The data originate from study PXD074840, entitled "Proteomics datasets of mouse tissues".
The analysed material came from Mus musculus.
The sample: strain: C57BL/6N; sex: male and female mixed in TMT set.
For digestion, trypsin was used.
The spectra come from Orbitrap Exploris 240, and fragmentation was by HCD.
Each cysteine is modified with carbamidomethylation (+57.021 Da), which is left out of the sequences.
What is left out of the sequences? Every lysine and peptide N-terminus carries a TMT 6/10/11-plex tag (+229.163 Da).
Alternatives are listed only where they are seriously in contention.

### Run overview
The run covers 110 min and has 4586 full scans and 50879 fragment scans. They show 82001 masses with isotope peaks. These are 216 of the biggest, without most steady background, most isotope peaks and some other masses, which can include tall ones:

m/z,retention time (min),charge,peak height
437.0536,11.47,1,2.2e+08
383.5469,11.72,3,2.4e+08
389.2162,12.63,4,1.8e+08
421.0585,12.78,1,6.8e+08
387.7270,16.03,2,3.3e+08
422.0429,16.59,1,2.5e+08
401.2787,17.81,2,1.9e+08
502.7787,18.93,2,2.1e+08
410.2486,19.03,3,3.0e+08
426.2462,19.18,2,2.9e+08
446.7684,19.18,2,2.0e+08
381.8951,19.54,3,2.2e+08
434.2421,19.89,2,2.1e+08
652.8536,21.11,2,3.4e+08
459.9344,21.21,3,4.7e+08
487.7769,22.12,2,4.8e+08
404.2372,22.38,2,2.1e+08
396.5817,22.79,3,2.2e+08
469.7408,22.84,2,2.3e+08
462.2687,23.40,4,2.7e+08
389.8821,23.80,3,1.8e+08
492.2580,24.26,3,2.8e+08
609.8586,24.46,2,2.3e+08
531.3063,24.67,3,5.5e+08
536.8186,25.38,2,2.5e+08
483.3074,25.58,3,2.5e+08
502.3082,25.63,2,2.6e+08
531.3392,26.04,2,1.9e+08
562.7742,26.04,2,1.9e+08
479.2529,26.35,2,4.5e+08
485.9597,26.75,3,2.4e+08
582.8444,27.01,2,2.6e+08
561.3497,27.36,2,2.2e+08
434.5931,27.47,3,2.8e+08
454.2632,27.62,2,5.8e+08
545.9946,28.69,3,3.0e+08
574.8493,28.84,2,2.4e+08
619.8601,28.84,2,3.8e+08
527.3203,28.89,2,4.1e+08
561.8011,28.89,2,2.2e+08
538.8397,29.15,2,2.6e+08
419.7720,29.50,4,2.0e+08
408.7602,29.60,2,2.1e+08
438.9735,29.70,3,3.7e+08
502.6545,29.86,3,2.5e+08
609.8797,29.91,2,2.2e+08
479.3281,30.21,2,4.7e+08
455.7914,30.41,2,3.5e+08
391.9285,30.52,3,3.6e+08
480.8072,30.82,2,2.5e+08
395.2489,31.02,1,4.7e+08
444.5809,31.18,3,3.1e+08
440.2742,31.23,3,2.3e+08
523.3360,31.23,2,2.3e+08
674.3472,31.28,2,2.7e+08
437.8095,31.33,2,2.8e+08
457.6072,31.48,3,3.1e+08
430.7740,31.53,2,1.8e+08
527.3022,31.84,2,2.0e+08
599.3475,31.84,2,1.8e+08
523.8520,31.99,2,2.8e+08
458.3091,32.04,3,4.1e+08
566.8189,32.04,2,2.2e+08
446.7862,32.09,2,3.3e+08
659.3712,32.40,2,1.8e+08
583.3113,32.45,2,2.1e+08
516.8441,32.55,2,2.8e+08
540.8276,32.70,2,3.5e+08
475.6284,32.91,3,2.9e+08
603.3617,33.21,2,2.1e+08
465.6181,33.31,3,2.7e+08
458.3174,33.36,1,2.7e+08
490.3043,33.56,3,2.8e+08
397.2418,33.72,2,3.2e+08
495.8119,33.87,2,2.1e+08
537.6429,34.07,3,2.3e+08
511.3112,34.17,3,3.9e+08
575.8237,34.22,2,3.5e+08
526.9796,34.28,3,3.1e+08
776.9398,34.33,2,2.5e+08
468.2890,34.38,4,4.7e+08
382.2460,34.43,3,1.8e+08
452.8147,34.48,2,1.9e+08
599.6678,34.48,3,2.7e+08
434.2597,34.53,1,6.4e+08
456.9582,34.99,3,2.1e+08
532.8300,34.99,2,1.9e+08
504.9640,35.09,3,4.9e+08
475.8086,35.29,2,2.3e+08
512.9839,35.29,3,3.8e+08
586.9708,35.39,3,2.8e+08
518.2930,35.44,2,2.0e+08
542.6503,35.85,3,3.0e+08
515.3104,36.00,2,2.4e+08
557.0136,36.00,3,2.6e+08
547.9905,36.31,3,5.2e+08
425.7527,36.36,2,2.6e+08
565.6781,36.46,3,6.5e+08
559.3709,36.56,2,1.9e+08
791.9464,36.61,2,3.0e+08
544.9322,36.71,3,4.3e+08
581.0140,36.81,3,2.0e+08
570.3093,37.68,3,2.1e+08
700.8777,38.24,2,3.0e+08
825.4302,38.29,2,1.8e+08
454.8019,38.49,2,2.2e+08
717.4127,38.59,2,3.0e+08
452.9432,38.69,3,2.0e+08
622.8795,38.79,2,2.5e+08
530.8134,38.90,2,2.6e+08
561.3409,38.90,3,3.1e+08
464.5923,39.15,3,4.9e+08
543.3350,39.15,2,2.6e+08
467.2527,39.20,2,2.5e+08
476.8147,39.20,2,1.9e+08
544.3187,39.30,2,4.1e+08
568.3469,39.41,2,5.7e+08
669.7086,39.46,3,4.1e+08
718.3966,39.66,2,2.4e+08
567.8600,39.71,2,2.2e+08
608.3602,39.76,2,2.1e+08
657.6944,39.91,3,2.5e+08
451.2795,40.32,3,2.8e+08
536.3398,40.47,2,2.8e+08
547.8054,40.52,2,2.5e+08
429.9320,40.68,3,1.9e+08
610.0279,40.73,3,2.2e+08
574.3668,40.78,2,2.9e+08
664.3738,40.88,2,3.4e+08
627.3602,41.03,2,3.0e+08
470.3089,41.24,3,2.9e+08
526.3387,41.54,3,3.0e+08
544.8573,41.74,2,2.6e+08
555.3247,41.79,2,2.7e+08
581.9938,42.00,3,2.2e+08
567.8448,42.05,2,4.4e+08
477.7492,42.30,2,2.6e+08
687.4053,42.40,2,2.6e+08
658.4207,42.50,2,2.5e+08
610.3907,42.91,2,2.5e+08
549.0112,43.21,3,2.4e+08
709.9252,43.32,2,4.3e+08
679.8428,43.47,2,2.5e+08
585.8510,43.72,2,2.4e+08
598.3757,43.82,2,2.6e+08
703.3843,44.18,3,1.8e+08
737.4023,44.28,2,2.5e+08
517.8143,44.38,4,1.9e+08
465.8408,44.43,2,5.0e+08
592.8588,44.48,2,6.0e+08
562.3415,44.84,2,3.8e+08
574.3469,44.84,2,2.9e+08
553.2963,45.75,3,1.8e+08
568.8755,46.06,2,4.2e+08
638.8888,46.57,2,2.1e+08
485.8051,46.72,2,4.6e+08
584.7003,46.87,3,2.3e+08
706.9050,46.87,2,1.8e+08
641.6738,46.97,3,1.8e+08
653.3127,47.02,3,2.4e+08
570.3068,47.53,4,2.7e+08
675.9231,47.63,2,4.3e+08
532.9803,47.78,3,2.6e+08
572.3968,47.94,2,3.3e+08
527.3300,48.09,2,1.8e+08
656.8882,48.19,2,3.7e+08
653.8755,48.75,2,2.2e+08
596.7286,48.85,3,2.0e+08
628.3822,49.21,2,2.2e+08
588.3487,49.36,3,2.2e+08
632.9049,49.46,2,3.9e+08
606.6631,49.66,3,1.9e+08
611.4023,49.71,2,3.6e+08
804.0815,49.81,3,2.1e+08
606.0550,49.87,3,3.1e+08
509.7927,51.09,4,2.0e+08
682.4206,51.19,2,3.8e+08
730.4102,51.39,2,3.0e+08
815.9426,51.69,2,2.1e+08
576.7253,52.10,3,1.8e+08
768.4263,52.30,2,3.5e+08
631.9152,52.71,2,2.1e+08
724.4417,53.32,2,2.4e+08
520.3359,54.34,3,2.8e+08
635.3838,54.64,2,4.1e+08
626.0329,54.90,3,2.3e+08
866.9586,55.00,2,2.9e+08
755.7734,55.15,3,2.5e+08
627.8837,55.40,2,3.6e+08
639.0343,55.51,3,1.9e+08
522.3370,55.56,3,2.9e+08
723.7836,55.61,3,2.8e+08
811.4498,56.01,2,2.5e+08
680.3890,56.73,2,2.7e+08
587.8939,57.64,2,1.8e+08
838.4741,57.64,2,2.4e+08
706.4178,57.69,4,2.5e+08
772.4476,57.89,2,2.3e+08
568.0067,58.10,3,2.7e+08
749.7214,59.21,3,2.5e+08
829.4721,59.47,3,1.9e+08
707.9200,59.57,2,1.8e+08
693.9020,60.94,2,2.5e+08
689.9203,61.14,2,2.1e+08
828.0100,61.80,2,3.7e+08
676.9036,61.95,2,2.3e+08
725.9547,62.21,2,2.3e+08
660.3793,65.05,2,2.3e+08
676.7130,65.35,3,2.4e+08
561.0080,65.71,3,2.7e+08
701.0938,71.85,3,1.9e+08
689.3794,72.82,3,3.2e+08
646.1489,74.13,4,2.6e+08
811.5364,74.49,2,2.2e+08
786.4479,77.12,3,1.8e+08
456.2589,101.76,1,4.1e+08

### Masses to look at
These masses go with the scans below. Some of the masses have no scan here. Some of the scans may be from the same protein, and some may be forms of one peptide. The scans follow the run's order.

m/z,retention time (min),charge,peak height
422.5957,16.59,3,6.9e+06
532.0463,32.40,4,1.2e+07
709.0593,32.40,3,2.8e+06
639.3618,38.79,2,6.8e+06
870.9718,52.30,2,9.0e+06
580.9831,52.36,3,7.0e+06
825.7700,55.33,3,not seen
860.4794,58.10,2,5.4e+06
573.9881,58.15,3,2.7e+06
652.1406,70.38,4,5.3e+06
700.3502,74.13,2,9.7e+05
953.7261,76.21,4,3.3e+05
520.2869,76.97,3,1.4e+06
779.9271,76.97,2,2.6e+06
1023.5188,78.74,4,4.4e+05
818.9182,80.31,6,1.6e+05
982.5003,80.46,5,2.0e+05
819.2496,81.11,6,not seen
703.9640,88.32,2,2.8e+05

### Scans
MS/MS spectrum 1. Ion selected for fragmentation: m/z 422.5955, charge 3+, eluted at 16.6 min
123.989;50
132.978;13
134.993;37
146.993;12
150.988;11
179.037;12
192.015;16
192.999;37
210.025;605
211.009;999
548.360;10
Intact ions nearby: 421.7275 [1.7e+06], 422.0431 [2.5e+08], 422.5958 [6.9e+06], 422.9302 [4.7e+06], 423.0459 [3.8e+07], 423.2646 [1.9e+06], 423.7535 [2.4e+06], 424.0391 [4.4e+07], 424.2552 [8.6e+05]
Ions assigned: 548.36 -> y3 +TAK
Proposed peptide: HTHITAK (60%)
Protein: Cytochrome P450 2C40 (Cyp2c40, P56657), if the peptide is right

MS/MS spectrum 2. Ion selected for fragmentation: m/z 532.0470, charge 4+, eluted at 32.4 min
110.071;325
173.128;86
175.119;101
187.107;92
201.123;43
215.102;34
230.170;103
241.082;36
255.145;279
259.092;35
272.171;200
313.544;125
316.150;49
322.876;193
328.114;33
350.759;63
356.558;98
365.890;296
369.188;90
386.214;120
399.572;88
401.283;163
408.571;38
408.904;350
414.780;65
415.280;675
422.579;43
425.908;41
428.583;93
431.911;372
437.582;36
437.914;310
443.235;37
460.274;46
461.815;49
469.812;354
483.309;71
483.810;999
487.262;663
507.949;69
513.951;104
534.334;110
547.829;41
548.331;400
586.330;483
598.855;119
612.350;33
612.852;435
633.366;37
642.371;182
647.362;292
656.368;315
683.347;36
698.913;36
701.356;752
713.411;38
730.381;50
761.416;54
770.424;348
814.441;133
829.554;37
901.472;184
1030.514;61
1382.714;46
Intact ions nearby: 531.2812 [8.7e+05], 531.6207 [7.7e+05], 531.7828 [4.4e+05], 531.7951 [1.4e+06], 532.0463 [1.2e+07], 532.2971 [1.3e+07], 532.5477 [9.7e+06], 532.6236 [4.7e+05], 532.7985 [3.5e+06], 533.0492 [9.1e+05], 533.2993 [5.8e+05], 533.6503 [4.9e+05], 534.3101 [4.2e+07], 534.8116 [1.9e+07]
Ions assigned: 175.12 -> y1 +R; 272.17 -> y2 +P; 386.21 -> y3 +N; 487.26 -> y4 +T; 586.33 -> y5 +V; 701.36 -> y6 +D; 814.44 -> y7 +L; 901.47 -> y8 +S; 1030.51 -> y9 +E; 350.76 -> b2²⁺ +IK; 829.55 -> b3 +E; 415.28 -> b3²⁺; 483.81 -> b4²⁺ +H; 322.88 -> b4³⁺; 548.33 -> b5²⁺ +E; 365.89 -> b5³⁺; 612.85 -> b6²⁺ +E; 408.90 -> b6³⁺; 656.37 -> b7²⁺ +S; 437.91 -> b7³⁺; 770.42 -> b9²⁺ +LD; 513.95 -> b9³⁺; 255.15 -> y2-NH3; 369.19 -> y3-NH3; 683.35 -> y6-H2O; 647.36 -> b7-H2O²⁺; 761.42 -> b9-H2O²⁺; 173.13 -> internal SL-CO; 187.11 -> internal DV-CO; 201.12 -> internal SL; 215.10 -> internal DV; 241.08 -> internal EE-H2O; 259.09 -> internal EE; 316.15 -> internal SLD; 110.07 -> Imm-H; 230.17 -> whole tag
Proposed peptide: IKEHEESLDVTNPR (99%)
Protein: Cytochrome P450 2C40 (Cyp2c40, P56657)

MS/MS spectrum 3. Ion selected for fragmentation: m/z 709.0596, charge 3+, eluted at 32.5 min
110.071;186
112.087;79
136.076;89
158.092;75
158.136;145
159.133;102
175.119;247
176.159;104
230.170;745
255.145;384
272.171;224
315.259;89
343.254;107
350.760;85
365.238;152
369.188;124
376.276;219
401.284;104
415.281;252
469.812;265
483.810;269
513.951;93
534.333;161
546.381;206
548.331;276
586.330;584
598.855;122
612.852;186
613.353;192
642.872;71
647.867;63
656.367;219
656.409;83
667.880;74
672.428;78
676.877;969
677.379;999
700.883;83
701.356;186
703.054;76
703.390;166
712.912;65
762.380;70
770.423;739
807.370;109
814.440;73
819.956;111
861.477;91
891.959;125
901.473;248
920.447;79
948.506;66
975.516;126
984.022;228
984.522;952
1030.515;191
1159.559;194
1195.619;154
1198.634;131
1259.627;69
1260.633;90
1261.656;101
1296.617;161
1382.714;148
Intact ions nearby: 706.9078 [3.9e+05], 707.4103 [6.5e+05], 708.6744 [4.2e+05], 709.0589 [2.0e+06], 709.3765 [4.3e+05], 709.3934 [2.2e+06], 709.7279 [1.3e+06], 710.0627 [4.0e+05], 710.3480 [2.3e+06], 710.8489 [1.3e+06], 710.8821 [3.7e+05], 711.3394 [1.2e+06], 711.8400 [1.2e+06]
Same neutral mass as scan 2, at another charge and at about the same time. Recurring here: that scan's b9²⁺, y1, y2, y5, y6, y7, y8 and y9.
Ions assigned: 175.12 -> y1 +R; 272.17 -> y2 +P; 586.33 -> y5 +VTN; 701.36 -> y6 +D; 814.44 -> y7 +L; 901.47 -> y8 +S; 1030.52 -> y9 +E; 1159.56 -> y10 +E; 1296.62 -> y11 +H; 891.96 -> y13²⁺ +KE; 343.25 -> b1 +I; 350.76 -> b2²⁺ +K; 415.28 -> b3²⁺ +E; 483.81 -> b4²⁺ +H; 548.33 -> b5²⁺ +E; 612.85 -> b6²⁺ +E; 656.37 -> b7²⁺ +S; 712.91 -> b8²⁺ +L; 770.42 -> b9²⁺ +D; 819.96 -> b10²⁺ +V; 158.09 -> y1-NH3; 255.15 -> y2-NH3; 369.19 -> y3-NH3; 861.48 -> b11-H2O²⁺; 315.26 -> a1; 703.05 -> precursor-H2O³⁺; 703.39 -> precursor-NH3³⁺; 110.07 -> Imm-H; 112.09 -> Imm-R-NH3; 230.17 -> whole tag; 613.35 -> b6²⁺+i
Proposed peptide: IKEHEESLDVTNPR (99%)
Protein: Cytochrome P450 2C40 (Cyp2c40, P56657)

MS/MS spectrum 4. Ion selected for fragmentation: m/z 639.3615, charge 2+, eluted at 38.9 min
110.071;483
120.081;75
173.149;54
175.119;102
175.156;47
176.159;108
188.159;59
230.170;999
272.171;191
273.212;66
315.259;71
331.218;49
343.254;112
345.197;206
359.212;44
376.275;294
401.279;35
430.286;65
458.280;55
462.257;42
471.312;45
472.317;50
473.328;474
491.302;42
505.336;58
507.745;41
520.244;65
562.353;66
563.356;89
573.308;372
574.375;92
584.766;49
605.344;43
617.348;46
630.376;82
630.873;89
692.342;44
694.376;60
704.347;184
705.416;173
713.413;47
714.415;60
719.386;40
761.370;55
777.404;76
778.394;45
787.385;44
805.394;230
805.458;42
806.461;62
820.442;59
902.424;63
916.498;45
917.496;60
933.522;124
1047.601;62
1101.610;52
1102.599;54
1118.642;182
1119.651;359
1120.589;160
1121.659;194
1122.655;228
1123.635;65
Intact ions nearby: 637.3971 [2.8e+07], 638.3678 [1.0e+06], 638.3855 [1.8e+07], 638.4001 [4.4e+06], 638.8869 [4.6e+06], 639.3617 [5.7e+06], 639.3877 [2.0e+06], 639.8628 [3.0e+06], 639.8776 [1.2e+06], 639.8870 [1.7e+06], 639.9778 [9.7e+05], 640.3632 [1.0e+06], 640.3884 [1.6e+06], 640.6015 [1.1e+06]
Ions assigned: 376.28 -> y1 +K; 473.33 -> y2 +P; 574.38 -> y3 +T; 705.42 -> y4 +M; 820.44 -> y5 +D; 933.52 -> y6 +I; 345.20 -> b1 +D; 458.28 -> b2 +I; 573.31 -> b3 +D; 704.35 -> b4 +M; 805.39 -> b5 +T; 916.50 -> y6-NH3; 787.39 -> b5-H2O; 430.29 -> a2; 777.40 -> a5; 230.17 -> whole tag
Proposed peptide: DIDMTPK (99%)
Protein: Cytochrome P450 2C40 (Cyp2c40, P56657)

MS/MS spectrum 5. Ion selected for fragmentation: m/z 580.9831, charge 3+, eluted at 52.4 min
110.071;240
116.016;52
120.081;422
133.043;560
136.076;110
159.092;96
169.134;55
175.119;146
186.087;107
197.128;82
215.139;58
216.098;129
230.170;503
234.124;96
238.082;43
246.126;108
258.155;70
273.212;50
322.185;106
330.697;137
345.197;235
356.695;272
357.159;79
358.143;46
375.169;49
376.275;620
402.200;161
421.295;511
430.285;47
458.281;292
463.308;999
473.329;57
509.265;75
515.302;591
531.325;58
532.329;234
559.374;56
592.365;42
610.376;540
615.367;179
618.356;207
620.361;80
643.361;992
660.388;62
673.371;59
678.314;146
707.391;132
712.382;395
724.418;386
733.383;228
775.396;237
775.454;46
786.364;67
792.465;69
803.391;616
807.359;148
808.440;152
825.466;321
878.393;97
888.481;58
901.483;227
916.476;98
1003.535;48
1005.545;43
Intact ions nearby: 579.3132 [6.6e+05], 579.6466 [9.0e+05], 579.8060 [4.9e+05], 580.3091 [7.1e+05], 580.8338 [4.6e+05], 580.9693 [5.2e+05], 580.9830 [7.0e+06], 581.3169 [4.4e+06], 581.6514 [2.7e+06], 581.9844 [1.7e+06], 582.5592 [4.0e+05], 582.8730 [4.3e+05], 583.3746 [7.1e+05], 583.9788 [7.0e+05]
Ions assigned: 376.28 -> y1 +K; 463.31 -> y2 +S; 610.38 -> y3 +F; 724.42 -> y4 +N; 825.47 -> y5 +T; 345.20 -> b1 +D; 458.28 -> b2 +I; 515.30 -> b3 +G; 643.36 -> b4 +Q; 803.39 -> b5 +C; 916.48 -> b6 +L; 592.37 -> y3-H2O; 707.39 -> y4-NH3; 808.44 -> y5-NH3; 786.36 -> b5-NH3; 430.29 -> a2; 615.37 -> a4; 775.40 -> a5; 888.48 -> a6; 186.09 -> internal GQ; 197.13 -> internal LT-H2O; 215.14 -> internal LT; 216.10 -> internal TN; 357.16 -> internal CLT-H2O; 375.17 -> internal CLT; 120.08 -> Imm-F; 133.04 -> Imm-C(cam); 230.17 -> whole tag
Proposed peptide: DIGQCLTNFSK (99%)
Protein: Cytochrome P450 2C40 (Cyp2c40, P56657)

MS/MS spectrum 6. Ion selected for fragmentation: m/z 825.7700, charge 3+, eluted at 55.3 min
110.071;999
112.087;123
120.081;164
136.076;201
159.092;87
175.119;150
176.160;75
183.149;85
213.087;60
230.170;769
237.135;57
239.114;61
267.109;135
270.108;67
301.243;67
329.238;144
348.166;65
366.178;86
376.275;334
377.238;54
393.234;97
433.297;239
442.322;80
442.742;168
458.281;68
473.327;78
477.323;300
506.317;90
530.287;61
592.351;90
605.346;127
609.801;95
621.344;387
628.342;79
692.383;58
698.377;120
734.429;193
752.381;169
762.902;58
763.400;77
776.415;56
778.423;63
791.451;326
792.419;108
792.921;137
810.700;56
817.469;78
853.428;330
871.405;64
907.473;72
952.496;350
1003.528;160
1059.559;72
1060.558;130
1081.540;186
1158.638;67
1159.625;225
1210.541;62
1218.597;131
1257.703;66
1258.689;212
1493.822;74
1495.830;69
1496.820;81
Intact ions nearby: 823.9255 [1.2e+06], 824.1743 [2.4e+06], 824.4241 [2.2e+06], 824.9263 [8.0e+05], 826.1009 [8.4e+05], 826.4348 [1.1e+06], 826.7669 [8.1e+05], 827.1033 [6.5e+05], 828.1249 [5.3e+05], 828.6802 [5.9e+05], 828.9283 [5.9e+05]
Ions assigned: 376.28 -> y1 +K; 477.32 -> y2 +T; 592.35 -> y3 +D; 752.38 -> y4 +C; 853.43 -> y5 +T; 952.50 -> y6 +V; 1081.54 -> y7 +E; 1218.60 -> y8 +H; 609.80 -> y8²⁺; 393.23 -> b1 +Y; 506.32 -> b2 +I; 621.34 -> b3 +D; 734.43 -> b4 +L; 791.45 -> b5 +G; 1059.56 -> b8 +PNG; 1158.64 -> b9 +V; 1257.70 -> b10 +V; 237.14 -> internal VH; 239.11 -> internal HE-CO; 267.11 -> internal HE; 348.17 -> internal VHE-H2O; 366.18 -> internal VHE; 110.07 -> Imm-H; 136.08 -> Imm-Y; 230.17 -> whole tag
Proposed peptide: YIDLGPNGVVHEVTCDTK (99%)
Protein: Cytochrome P450 2C40 (Cyp2c40, P56657)

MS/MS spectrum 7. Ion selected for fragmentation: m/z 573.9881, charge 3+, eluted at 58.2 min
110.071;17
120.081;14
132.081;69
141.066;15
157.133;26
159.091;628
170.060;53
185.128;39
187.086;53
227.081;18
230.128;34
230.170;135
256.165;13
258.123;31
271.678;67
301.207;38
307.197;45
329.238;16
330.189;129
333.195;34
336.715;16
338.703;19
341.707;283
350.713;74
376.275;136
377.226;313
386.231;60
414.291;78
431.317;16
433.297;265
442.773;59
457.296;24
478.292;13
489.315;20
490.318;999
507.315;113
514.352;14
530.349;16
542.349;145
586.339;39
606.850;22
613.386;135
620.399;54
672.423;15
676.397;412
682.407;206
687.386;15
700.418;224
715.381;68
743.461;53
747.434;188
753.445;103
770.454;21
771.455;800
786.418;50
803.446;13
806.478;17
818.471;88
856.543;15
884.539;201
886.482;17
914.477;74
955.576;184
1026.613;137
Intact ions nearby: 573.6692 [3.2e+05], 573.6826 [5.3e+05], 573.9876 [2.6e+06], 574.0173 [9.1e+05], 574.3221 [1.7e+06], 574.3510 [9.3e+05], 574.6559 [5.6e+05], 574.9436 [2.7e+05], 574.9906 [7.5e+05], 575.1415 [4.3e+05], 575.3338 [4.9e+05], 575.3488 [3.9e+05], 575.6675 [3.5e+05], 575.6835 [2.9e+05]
Ions assigned: 376.28 -> y1 +K; 507.32 -> y2 +M; 620.40 -> y3 +L; 806.48 -> y4 +W; 329.24 -> b1 +V; 457.30 -> b2 +Q; 586.34 -> b3 +E; 715.38 -> b4 +E; 786.42 -> b5 +A; 914.48 -> b6 +Q; 687.39 -> a4; 886.48 -> a6; 159.09 -> Imm-W; 230.17 -> whole tag
Proposed peptide: VQEEAQWLMK (99%)
Protein: Cytochrome P450 2C40 (Cyp2c40, P56657)

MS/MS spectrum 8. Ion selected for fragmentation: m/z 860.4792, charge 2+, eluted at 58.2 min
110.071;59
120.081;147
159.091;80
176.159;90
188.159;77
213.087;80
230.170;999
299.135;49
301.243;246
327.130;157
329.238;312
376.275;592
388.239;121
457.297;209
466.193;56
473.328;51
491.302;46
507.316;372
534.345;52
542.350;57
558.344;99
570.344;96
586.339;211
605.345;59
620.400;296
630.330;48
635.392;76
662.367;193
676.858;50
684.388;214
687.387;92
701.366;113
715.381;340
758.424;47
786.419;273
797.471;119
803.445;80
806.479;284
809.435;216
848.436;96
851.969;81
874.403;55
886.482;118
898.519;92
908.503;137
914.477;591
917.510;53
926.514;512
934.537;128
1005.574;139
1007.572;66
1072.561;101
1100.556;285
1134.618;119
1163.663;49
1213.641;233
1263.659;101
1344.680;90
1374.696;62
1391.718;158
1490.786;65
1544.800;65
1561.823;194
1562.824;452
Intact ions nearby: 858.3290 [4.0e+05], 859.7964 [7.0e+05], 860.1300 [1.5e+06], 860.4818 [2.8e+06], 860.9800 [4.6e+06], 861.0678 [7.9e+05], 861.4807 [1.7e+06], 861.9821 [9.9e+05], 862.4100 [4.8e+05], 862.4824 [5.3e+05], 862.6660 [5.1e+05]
The same neutral mass as scan 7, in a different charge state and at about the same time. Shared peaks include scan 7's b3, b4, b5, b6, y1, y2, y3 and y4.
Ions assigned: 376.28 -> y1 +K; 507.32 -> y2 +M; 620.40 -> y3 +L; 806.48 -> y4 +W; 934.54 -> y5 +Q; 1005.57 -> y6 +A; 1134.62 -> y7 +E; 1263.66 -> y8 +E; 1391.72 -> y9 +Q; 329.24 -> b1 +V; 457.30 -> b2 +Q; 586.34 -> b3 +E; 715.38 -> b4 +E; 786.42 -> b5 +A; 914.48 -> b6 +Q; 1100.56 -> b7 +W; 1213.64 -> b8 +L; 1344.68 -> b9 +M; 917.51 -> y5-NH3; 1374.70 -> y9-NH3; 301.24 -> a1; 558.34 -> a3; 687.39 -> a4; 758.42 -> a5; 886.48 -> a6; 1072.56 -> a7; 851.97 -> precursor-NH3²⁺; 159.09 -> Imm-W; 230.17 -> whole tag
Proposed peptide: VQEEAQWLMK (99%)
Protein: Cytochrome P450 2C40 (Cyp2c40, P56657)

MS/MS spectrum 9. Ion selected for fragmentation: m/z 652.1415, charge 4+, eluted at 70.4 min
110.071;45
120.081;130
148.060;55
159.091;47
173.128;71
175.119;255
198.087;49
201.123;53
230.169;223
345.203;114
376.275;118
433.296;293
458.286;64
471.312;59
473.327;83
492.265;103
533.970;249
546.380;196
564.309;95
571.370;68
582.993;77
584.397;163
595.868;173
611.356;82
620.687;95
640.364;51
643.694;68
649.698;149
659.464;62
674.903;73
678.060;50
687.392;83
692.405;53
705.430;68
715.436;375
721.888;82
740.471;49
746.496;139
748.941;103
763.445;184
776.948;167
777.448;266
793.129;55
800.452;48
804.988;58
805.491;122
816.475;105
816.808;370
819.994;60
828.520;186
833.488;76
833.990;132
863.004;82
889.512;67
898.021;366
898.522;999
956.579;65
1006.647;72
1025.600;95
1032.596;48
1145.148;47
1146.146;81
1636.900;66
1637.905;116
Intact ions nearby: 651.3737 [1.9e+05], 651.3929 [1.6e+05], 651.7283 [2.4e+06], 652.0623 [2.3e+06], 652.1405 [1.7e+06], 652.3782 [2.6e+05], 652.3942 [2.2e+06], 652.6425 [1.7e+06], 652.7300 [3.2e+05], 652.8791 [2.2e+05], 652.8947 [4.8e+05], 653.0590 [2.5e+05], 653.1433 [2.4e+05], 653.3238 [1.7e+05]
Ions assigned: 376.28 -> y1 +K; 433.30 -> y2 +G; 546.38 -> y3 +I; 659.46 -> y4 +L; 746.50 -> y5 +S; 1006.65 -> y7 +FL; 705.43 -> y12³⁺; 492.27 -> b2 +FD; 564.31 -> b5²⁺ +YKD; 800.45 -> b7²⁺ +KD; 533.97 -> b7³⁺; 582.99 -> b8³⁺ +F; 620.69 -> b9³⁺ +L; 649.70 -> b10³⁺ +S; 687.39 -> b11³⁺ +L; 120.08 -> Imm-F; 230.17 -> whole tag
Proposed peptide: FDYKDKDFLSLIGK (99%)
Protein: Cytochrome P450 2C40 (Cyp2c40, P56657)

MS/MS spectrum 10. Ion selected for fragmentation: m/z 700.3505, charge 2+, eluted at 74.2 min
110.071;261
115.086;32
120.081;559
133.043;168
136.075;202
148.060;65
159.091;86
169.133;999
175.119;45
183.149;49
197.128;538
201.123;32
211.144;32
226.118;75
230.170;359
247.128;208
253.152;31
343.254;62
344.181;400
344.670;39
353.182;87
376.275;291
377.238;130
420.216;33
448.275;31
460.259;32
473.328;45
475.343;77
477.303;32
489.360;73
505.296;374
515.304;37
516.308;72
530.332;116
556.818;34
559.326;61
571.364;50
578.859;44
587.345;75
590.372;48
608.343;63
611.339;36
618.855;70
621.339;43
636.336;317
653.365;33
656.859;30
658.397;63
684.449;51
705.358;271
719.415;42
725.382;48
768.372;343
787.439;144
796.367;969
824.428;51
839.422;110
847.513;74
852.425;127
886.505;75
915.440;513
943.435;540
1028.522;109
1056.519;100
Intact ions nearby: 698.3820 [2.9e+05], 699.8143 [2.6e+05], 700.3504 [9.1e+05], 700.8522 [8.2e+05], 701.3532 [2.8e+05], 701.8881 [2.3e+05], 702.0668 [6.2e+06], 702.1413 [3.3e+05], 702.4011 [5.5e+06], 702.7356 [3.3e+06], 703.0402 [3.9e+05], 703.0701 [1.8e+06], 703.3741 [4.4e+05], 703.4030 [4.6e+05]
Ions assigned: 148.06 -> y1 +E; 247.13 -> y2 +V; 344.18 -> y3 +P; 377.24 -> b1 +F; 505.30 -> b2 +Q; 636.34 -> b3 +M; 796.37 -> b4 +C; 943.44 -> b5 +F; 1056.52 -> b6 +I; 477.30 -> a2; 608.34 -> a3; 768.37 -> a4; 915.44 -> a5; 1028.52 -> a6; 120.08 -> Imm-F; 133.04 -> Imm-C(cam); 230.17 -> whole tag
Proposed peptide: FQMCFIPVE (99%)
Protein: Cytochrome P450 2C40 (Cyp2c40, P56657)

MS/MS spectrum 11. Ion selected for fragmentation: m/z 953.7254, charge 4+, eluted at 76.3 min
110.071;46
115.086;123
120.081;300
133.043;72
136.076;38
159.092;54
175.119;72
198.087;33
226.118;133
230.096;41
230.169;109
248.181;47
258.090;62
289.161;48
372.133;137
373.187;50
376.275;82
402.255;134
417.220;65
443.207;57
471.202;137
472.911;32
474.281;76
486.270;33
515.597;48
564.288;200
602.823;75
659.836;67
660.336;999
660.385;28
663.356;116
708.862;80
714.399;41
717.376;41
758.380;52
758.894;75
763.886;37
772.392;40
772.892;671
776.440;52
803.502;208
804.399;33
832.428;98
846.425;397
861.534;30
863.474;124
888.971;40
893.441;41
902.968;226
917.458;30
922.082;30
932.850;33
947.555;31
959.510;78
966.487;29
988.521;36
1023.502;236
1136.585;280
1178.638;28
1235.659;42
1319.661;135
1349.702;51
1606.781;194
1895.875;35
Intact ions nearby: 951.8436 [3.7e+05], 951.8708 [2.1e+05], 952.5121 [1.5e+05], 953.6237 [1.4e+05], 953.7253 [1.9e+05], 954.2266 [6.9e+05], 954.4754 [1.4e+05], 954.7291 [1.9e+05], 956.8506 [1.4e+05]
Ions assigned: 175.12 -> y1 +R; 289.16 -> y2 +N; 417.22 -> y3 +Q; 564.29 -> y4 +F; 663.36 -> y5 +V; 776.44 -> y6 +I; 863.47 -> y7 +S; 1023.50 -> y8 +C; 1136.59 -> y9 +I; 1235.66 -> y10 +V; 1349.70 -> y11 +N; 1606.78 -> y13 +PC; 803.50 -> b3 +KTN[+0.9840]; 402.26 -> b3²⁺; 947.56 -> b5 +GS; 474.28 -> b5²⁺; 602.82 -> b7²⁺ +PC; 1319.66 -> b8 +D; 660.34 -> b8²⁺; 708.86 -> b9²⁺ +P; 772.89 -> b10²⁺ +Q; 846.43 -> b11²⁺ +F; 902.97 -> b12²⁺ +I; 959.51 -> b13²⁺ +I; 763.89 -> b10-H2O²⁺; 226.12 -> internal PQ; 230.10 -> internal PC-CO; 258.09 -> internal PC; 372.13 -> internal PCN; 373.19 -> internal PQF; 471.20 -> internal PCNV; 486.27 -> internal PQFI; 120.08 -> Imm-F; 133.04 -> Imm-C(cam); 230.17 -> whole tag
Proposed peptide: KTN[+0.9840]GSPCDPQFIIGCAPCNVICSIVFQNR (98%)
Protein: Cytochrome P450 2C40 (Cyp2c40, P56657)

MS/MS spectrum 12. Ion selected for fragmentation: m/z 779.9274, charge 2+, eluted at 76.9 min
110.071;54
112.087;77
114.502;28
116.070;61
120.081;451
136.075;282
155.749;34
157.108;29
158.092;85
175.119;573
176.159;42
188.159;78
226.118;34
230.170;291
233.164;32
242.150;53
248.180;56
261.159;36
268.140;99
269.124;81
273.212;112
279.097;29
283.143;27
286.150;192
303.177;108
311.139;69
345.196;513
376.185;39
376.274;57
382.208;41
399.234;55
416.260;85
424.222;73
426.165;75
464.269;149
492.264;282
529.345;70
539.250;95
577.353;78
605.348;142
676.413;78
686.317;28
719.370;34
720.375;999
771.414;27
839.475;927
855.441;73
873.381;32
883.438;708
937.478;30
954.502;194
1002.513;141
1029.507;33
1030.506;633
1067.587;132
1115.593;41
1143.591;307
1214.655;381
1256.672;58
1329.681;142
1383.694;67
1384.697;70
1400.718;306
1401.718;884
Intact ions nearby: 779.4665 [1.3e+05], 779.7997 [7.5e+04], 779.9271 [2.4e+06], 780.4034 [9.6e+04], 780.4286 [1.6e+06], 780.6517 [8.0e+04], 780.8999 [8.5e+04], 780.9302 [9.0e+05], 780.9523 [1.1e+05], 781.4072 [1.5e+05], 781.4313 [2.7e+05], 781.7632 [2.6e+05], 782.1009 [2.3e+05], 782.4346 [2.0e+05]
Ions assigned: 175.12 -> y1 +R; 303.18 -> y2 +Q; 416.26 -> y3 +I; 529.35 -> y4 +L; 676.41 -> y5 +F; 839.48 -> y6 +Y; 954.50 -> y7 +D; 1067.59 -> y8 +I; 1214.66 -> y9 +F; 345.20 -> b1 +D; 492.26 -> b2 +F; 605.35 -> b3 +I; 720.38 -> b4 +D; 883.44 -> b5 +Y; 1030.51 -> b6 +F; 1143.59 -> b7 +L; 1256.67 -> b8 +I; 157.11 -> y1-H2O; 158.09 -> y1-NH3; 286.15 -> y2-NH3; 399.23 -> y3-NH3; 937.48 -> y7-NH3; 464.27 -> a2; 577.35 -> a3; 855.44 -> a5; 1002.51 -> a6; 1115.59 -> a7; 771.41 -> precursor-NH3²⁺; 233.16 -> internal FI-CO; 242.15 -> internal IQ; 261.16 -> internal FI; 279.10 -> internal DY; 283.14 -> internal YF-CO; 311.14 -> internal YF; 376.19 -> internal FID; 424.22 -> internal YFL; 426.17 -> internal DYF; 539.25 -> internal FIDY; 112.09 -> Imm-R-NH3; 120.08 -> Imm-F; 136.08 -> Imm-Y; 230.17 -> whole tag
Proposed peptide: DFIDYFLIQR (99%)
Protein: Cytochrome P450 2C40 (Cyp2c40, P56657)

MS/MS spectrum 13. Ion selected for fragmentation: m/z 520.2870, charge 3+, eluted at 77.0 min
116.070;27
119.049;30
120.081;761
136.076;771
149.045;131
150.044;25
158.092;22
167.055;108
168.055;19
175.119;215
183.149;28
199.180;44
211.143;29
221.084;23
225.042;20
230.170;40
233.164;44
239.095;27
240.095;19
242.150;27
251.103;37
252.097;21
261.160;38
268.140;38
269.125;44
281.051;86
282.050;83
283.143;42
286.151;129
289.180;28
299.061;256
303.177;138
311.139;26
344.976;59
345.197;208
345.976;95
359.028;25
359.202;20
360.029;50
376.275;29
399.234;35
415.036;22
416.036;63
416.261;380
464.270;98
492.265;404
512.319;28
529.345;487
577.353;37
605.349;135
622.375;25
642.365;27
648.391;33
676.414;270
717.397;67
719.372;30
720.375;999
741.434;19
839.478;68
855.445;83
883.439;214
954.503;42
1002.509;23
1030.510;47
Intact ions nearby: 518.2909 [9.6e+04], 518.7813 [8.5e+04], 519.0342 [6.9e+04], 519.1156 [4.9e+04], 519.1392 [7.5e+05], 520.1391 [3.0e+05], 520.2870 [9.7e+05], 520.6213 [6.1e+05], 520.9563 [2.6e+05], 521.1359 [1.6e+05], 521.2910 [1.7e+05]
Same neutral mass as scan 12, in a different charge state and at about the same time. The peaks in common include scan 12's b6, y1, y2, y3, y4, y5, y6 and y7.
Ions assigned: 175.12 -> y1 +R; 303.18 -> y2 +Q; 416.26 -> y3 +I; 529.35 -> y4 +L; 676.41 -> y5 +F; 839.48 -> y6 +Y; 954.50 -> y7 +D; 345.20 -> b1 +D; 492.27 -> b2 +F; 605.35 -> b3 +I; 720.38 -> b4 +D; 883.44 -> b5 +Y; 1030.51 -> b6 +F; 158.09 -> y1-NH3; 286.15 -> y2-NH3; 399.23 -> y3-NH3; 512.32 -> y4-NH3; 464.27 -> a2; 577.35 -> a3; 855.45 -> a5; 1002.51 -> a6; 233.16 -> internal FI-CO; 242.15 -> internal IQ; 261.16 -> internal FI; 283.14 -> internal YF-CO; 311.14 -> internal YF; 120.08 -> Imm-F; 136.08 -> Imm-Y; 230.17 -> whole tag
Proposed peptide: DFIDYFLIQR (99%)
Protein: Cytochrome P450 2C40 (Cyp2c40, P56657)

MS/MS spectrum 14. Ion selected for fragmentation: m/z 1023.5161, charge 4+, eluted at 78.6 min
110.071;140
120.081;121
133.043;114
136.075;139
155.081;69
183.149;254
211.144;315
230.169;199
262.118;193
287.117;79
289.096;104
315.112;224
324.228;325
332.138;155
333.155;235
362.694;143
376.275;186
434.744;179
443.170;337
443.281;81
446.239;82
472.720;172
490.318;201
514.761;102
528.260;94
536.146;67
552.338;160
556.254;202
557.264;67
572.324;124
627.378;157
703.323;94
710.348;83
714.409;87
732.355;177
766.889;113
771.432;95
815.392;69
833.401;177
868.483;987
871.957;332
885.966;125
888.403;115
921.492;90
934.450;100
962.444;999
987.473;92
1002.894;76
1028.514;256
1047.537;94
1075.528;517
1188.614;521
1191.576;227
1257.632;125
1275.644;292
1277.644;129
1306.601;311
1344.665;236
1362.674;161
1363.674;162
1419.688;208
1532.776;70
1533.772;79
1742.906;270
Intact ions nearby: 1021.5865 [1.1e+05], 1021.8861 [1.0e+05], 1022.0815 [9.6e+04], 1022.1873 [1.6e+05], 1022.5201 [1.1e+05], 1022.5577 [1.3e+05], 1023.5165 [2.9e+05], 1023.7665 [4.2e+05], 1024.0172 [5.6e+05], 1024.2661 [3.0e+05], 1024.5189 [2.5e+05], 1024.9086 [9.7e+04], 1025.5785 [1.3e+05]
Ions assigned: 376.28 -> y1 +K; 490.32 -> y2 +N; 627.38 -> y3 +H; 714.41 -> y4 +S; 771.43 -> y5 +G; 868.48 -> y6 +P; 434.74 -> y6²⁺; 1028.51 -> y7 +C; 514.76 -> y7²⁺; 1191.58 -> y8 +Y; 1306.60 -> y9 +D; 1419.69 -> y10 +I; 710.35 -> y10²⁺; 1532.78 -> y11 +L; 766.89 -> y11²⁺; 1742.91 -> y13 +PI; 871.96 -> y13²⁺; 921.49 -> y14²⁺ +V; 443.28 -> b2 +VN; 572.32 -> b3 +E; 732.36 -> b4 +C; 833.40 -> b5 +T; 962.44 -> b6 +E; 1075.53 -> b7 +I; 1188.61 -> b8 +L; 1275.64 -> b9 +S; 1362.67 -> b10 +S; 815.39 -> b5-H2O; 1257.63 -> b9-H2O; 1344.67 -> b10-H2O; 934.45 -> a6; 1047.54 -> a7; 155.08 -> internal PG; 183.15 -> internal PI-CO; 211.14 -> internal PI; 262.12 -> internal FN; 289.10 -> internal CQ; 315.11 -> internal PGC; 324.23 -> internal PIL; 333.16 -> internal FNA; 443.17 -> internal PGCQ; 446.24 -> internal IFNA; 552.34 -> internal PILID; 556.25 -> internal PGCQI; 703.32 -> internal PGCQIF; 110.07 -> Imm-H; 120.08 -> Imm-F; 133.04 -> Imm-C(cam); 136.08 -> Imm-Y; 230.17 -> whole tag; 1363.67 -> b10+i; 1533.77 -> y11+i
Proposed peptide: VNECTEILSSPGCQIFNAVPILIDYCPGSHNK (99%)
Protein: Cytochrome P450 2C40 (Cyp2c40, P56657)

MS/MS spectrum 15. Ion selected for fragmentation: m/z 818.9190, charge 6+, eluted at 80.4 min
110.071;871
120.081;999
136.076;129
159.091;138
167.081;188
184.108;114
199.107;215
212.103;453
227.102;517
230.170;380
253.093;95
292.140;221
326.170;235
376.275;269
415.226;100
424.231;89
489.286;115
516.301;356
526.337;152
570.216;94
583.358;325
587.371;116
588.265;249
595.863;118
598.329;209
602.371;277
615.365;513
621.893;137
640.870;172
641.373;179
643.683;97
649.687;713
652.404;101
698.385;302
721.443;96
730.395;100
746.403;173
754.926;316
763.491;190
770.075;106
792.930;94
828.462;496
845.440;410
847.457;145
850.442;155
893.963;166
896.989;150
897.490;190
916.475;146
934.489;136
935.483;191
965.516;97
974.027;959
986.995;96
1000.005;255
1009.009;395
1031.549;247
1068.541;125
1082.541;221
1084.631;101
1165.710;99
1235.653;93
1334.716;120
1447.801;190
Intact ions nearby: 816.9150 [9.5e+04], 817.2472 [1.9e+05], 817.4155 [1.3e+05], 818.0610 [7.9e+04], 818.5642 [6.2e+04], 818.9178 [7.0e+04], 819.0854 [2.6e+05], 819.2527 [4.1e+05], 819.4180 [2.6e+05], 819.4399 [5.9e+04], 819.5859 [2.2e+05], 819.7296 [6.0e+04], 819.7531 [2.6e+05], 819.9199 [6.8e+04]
Ions assigned: 376.28 -> y1 +K; 526.34 -> y5²⁺; 1165.71 -> y6 +N; 583.36 -> y6²⁺; 640.87 -> y7²⁺ +D; 698.39 -> y8²⁺ +D; 754.93 -> y9²⁺ +L; 828.46 -> y10²⁺ +F; 896.99 -> y11²⁺ +H; 598.33 -> y11³⁺; 974.03 -> y13²⁺ +PG; 649.69 -> y13³⁺; 1031.55 -> y14²⁺ +D; 770.08 -> y16³⁺ +VF; 845.44 -> y18³⁺ +PE; 516.30 -> b3 +GTQ; 615.37 -> b4 +V; 746.40 -> b5 +M; 847.46 -> b6 +T; 934.49 -> b7 +S; 1235.65 -> b10 +LTS; 1334.72 -> b11 +V; 1447.80 -> b12 +L; 792.93 -> b13²⁺ +H; 850.44 -> b14²⁺ +D; 893.96 -> b15²⁺ +S; 1009.01 -> b17²⁺ +TE; 1082.54 -> b18²⁺ +F; 965.52 -> y13-NH3²⁺; 916.48 -> b7-H2O; 935.48 -> b16-H2O²⁺; 1000.01 -> b17-H2O²⁺; 587.37 -> a4; 184.11 -> internal PN-CO; 199.11 -> internal PE-CO; 212.10 -> internal PN; 227.10 -> internal PE; 253.09 -> internal HD; 292.14 -> internal PGH; 326.17 -> internal PEV; 588.27 -> internal PEVFD; 110.07 -> Imm-H; 120.08 -> Imm-F; 230.17 -> whole tag; 641.37 -> y7²⁺+i; 897.49 -> y11²⁺+i
Proposed peptide: GTQVMTSLTSVLHDSTEFPNPEVFDPGHFLDDNGNFKK (99%)
Protein: Cytochrome P450 2C40 (Cyp2c40, P56657)

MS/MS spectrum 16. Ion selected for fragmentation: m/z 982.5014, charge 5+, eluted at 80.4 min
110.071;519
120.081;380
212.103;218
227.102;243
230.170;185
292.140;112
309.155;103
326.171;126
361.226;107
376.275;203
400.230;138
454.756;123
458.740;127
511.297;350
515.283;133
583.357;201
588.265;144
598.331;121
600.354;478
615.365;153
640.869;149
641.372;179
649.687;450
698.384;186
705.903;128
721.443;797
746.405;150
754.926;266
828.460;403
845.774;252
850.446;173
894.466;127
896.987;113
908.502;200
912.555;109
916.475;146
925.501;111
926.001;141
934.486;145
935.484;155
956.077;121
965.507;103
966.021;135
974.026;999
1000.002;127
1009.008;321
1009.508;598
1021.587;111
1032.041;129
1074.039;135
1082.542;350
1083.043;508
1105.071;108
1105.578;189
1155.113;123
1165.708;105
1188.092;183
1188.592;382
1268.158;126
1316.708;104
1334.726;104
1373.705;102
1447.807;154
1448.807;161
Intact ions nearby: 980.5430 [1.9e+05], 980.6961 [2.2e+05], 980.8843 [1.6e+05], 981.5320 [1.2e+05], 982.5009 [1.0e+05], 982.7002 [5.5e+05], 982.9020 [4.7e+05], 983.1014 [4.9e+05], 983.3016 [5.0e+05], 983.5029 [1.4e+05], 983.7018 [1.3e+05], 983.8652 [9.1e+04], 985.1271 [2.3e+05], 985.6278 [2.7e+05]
The same neutral mass as scan 15, in a different charge state and at about the same time. Recurring here: scan 15's y7²⁺, y8²⁺, y9²⁺, y10²⁺, y11²⁺, y11³⁺, y13²⁺ and y13³⁺.
Ions assigned: 376.28 -> y1 +K; 1165.71 -> y6; 583.36 -> y6²⁺; 640.87 -> y7²⁺ +D; 698.38 -> y8²⁺ +D; 754.93 -> y9²⁺ +L; 828.46 -> y10²⁺ +F; 896.99 -> y11²⁺ +H; 598.33 -> y11³⁺; 925.50 -> y12²⁺ +G; 974.03 -> y13²⁺ +P; 649.69 -> y13³⁺; 1105.07 -> y15²⁺ +FD; 615.37 -> b4; 746.41 -> b5 +M; 934.49 -> b7 +TS; 1334.73 -> b11; 1447.81 -> b12 +L; 850.45 -> b14²⁺ +HD; 1009.01 -> b17²⁺ +STE; 1082.54 -> b18²⁺ +F; 1188.09 -> b20²⁺ +PN; 965.51 -> y13-NH3²⁺; 916.48 -> b7-H2O; 1316.71 -> b11-H2O; 935.48 -> b16-H2O²⁺; 1000.00 -> b17-H2O²⁺; 212.10 -> internal PN; 227.10 -> internal PE; 292.14 -> internal PGH; 309.16 -> internal PNP; 326.17 -> internal PEV; 588.27 -> internal PEVFD; 110.07 -> Imm-H; 120.08 -> Imm-F; 230.17 -> whole tag; 641.37 -> y7²⁺+i; 926.00 -> y12²⁺+i; 1009.51 -> b17²⁺+i; 1083.04 -> b18²⁺+i; 1105.58 -> y15²⁺+i; 1188.59 -> b20²⁺+i; 1448.81 -> b12+i
Proposed peptide: GTQVMTSLTSVLHDSTEFPNPEVFDPGHFLDDNGNFKK (99%)
Protein: Cytochrome P450 2C40 (Cyp2c40, P56657)

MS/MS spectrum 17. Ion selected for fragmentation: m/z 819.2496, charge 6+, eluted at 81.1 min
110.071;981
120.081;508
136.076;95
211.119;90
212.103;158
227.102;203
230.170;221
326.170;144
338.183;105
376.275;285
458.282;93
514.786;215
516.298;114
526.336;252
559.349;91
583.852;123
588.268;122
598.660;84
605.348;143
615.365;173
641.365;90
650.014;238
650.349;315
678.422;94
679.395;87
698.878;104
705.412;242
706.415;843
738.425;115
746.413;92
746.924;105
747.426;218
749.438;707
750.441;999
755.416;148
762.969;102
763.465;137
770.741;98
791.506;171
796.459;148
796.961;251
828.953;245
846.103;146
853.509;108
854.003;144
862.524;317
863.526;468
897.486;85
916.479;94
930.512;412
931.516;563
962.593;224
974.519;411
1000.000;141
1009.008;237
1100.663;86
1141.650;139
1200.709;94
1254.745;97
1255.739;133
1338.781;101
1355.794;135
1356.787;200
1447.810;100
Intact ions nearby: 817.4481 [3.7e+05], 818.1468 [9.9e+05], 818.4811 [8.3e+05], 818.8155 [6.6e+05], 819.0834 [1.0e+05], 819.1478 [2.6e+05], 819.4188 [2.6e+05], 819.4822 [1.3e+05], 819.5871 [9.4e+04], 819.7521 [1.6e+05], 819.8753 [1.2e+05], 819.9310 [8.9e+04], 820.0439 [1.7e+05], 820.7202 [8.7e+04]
Ions assigned: 376.28 -> y1 +K; 526.34 -> y5²⁺; 583.85 -> y6²⁺ +N[+0.9840]; 641.37 -> y7²⁺ +D; 698.88 -> y8²⁺ +D; 755.42 -> y9²⁺ +L; 828.95 -> y10²⁺ +F; 897.49 -> y11²⁺ +H; 598.66 -> y11³⁺; 974.52 -> y13²⁺ +PG; 650.01 -> y13³⁺; 516.30 -> b3 +GTQ; 615.37 -> b4 +V; 746.41 -> b5 +M; 1447.81 -> b12; 1009.01 -> b17²⁺; 916.48 -> b7-H2O; 1000.00 -> b17-H2O²⁺; 326.17 -> internal PEV; 588.27 -> internal PEVFD; 110.07 -> Imm-H; 120.08 -> Imm-F; 230.17 -> whole tag; 650.35 -> y13³⁺+i
Proposed peptide: GTQVMTSLTSVLHDSTEFPNPEVFDPGHFLDDN[+0.9840]GNFKK as its M+1 isotope (65%)
Protein: Cytochrome P450 2C40 (Cyp2c40, P56657), if the peptide is right

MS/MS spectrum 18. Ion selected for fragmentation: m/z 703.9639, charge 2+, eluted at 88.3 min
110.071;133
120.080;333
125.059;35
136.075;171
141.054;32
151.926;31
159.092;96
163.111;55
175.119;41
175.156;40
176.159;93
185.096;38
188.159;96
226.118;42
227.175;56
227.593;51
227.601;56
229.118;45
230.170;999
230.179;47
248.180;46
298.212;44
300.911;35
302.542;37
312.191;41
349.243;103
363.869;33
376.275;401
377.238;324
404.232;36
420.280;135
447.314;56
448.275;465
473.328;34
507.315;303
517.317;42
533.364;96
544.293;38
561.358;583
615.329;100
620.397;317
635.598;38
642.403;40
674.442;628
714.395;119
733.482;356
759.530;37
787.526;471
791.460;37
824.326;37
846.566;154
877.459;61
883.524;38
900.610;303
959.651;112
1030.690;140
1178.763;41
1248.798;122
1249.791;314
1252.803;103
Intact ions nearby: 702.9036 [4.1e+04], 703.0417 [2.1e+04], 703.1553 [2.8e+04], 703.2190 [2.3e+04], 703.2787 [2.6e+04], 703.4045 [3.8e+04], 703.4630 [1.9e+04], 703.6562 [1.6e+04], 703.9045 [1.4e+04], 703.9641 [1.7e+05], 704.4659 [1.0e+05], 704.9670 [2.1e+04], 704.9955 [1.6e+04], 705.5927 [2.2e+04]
Ions assigned: 376.28 -> y1 +K; 507.32 -> y2 +M; 620.40 -> y3 +L; 733.48 -> y4 +L; 846.57 -> y5 +L; 959.65 -> y6 +L; 1030.69 -> y7 +A; 377.24 -> b1 +F; 448.28 -> b2 +A; 561.36 -> b3 +L; 674.44 -> b4 +L; 787.53 -> b5 +L; 900.61 -> b6 +L; 349.24 -> a1; 420.28 -> a2; 533.36 -> a3; 759.53 -> a5; 227.18 -> internal LL; 298.21 -> internal ALL; 120.08 -> Imm-F; 230.17 -> whole tag
Proposed peptide: FALLLLMK (99%)
Protein: Cytochrome P450 2C40 (Cyp2c40, P56657)

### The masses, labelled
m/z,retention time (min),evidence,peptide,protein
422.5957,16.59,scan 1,HTHITAK (uncertain),"Cyp2c40, if the peptide is right"
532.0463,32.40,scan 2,IKEHEESLDVTNPR,Cyp2c40
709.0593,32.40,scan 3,IKEHEESLDVTNPR,Cyp2c40
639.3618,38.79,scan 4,DIDMTPK,Cyp2c40
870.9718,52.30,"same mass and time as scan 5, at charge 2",DIGQCLTNFSK,Cyp2c40
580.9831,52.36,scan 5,DIGQCLTNFSK,Cyp2c40
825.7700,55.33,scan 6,YIDLGPNGVVHEVTCDTK,Cyp2c40
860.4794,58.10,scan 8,VQEEAQWLMK,Cyp2c40
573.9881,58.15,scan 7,VQEEAQWLMK,Cyp2c40
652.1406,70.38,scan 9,FDYKDKDFLSLIGK,Cyp2c40
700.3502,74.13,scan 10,FQMCFIPVE,Cyp2c40
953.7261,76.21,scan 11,KTN[+0.9840]GSPCDPQFIIGCAPCNVICSIVFQNR,Cyp2c40
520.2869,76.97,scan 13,DFIDYFLIQR,Cyp2c40
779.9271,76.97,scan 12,DFIDYFLIQR,Cyp2c40
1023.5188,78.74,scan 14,VNECTEILSSPGCQIFNAVPILIDYCPGSHNK,Cyp2c40
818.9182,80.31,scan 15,GTQVMTSLTSVLHDSTEFPNPEVFDPGHFLDDNGNFKK,Cyp2c40
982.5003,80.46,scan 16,GTQVMTSLTSVLHDSTEFPNPEVFDPGHFLDDNGNFKK,Cyp2c40
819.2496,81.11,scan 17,GTQVMTSLTSVLHDSTEFPNPEVFDPGHFLDDN[+0.9840]GNFKK as its M+1 isotope (uncertain),"Cyp2c40, if the peptide is right"
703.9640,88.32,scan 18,FALLLLMK,Cyp2c40

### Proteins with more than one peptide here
- Scans 2, 3, 4, 5, 6, 7, 8, 9, 10, 11, 12, 13, 14, 15, 16 and 18: 12 peptides of Cytochrome P450 2C40 (Cyp2c40, P56657). These scans cover residues 49-59, 145-154, 158-232, 248-271, 308-315, 358-375, 384-421, 466-472 and 483-491 of its 491 residues. Scans 1 and 17 may belong here too.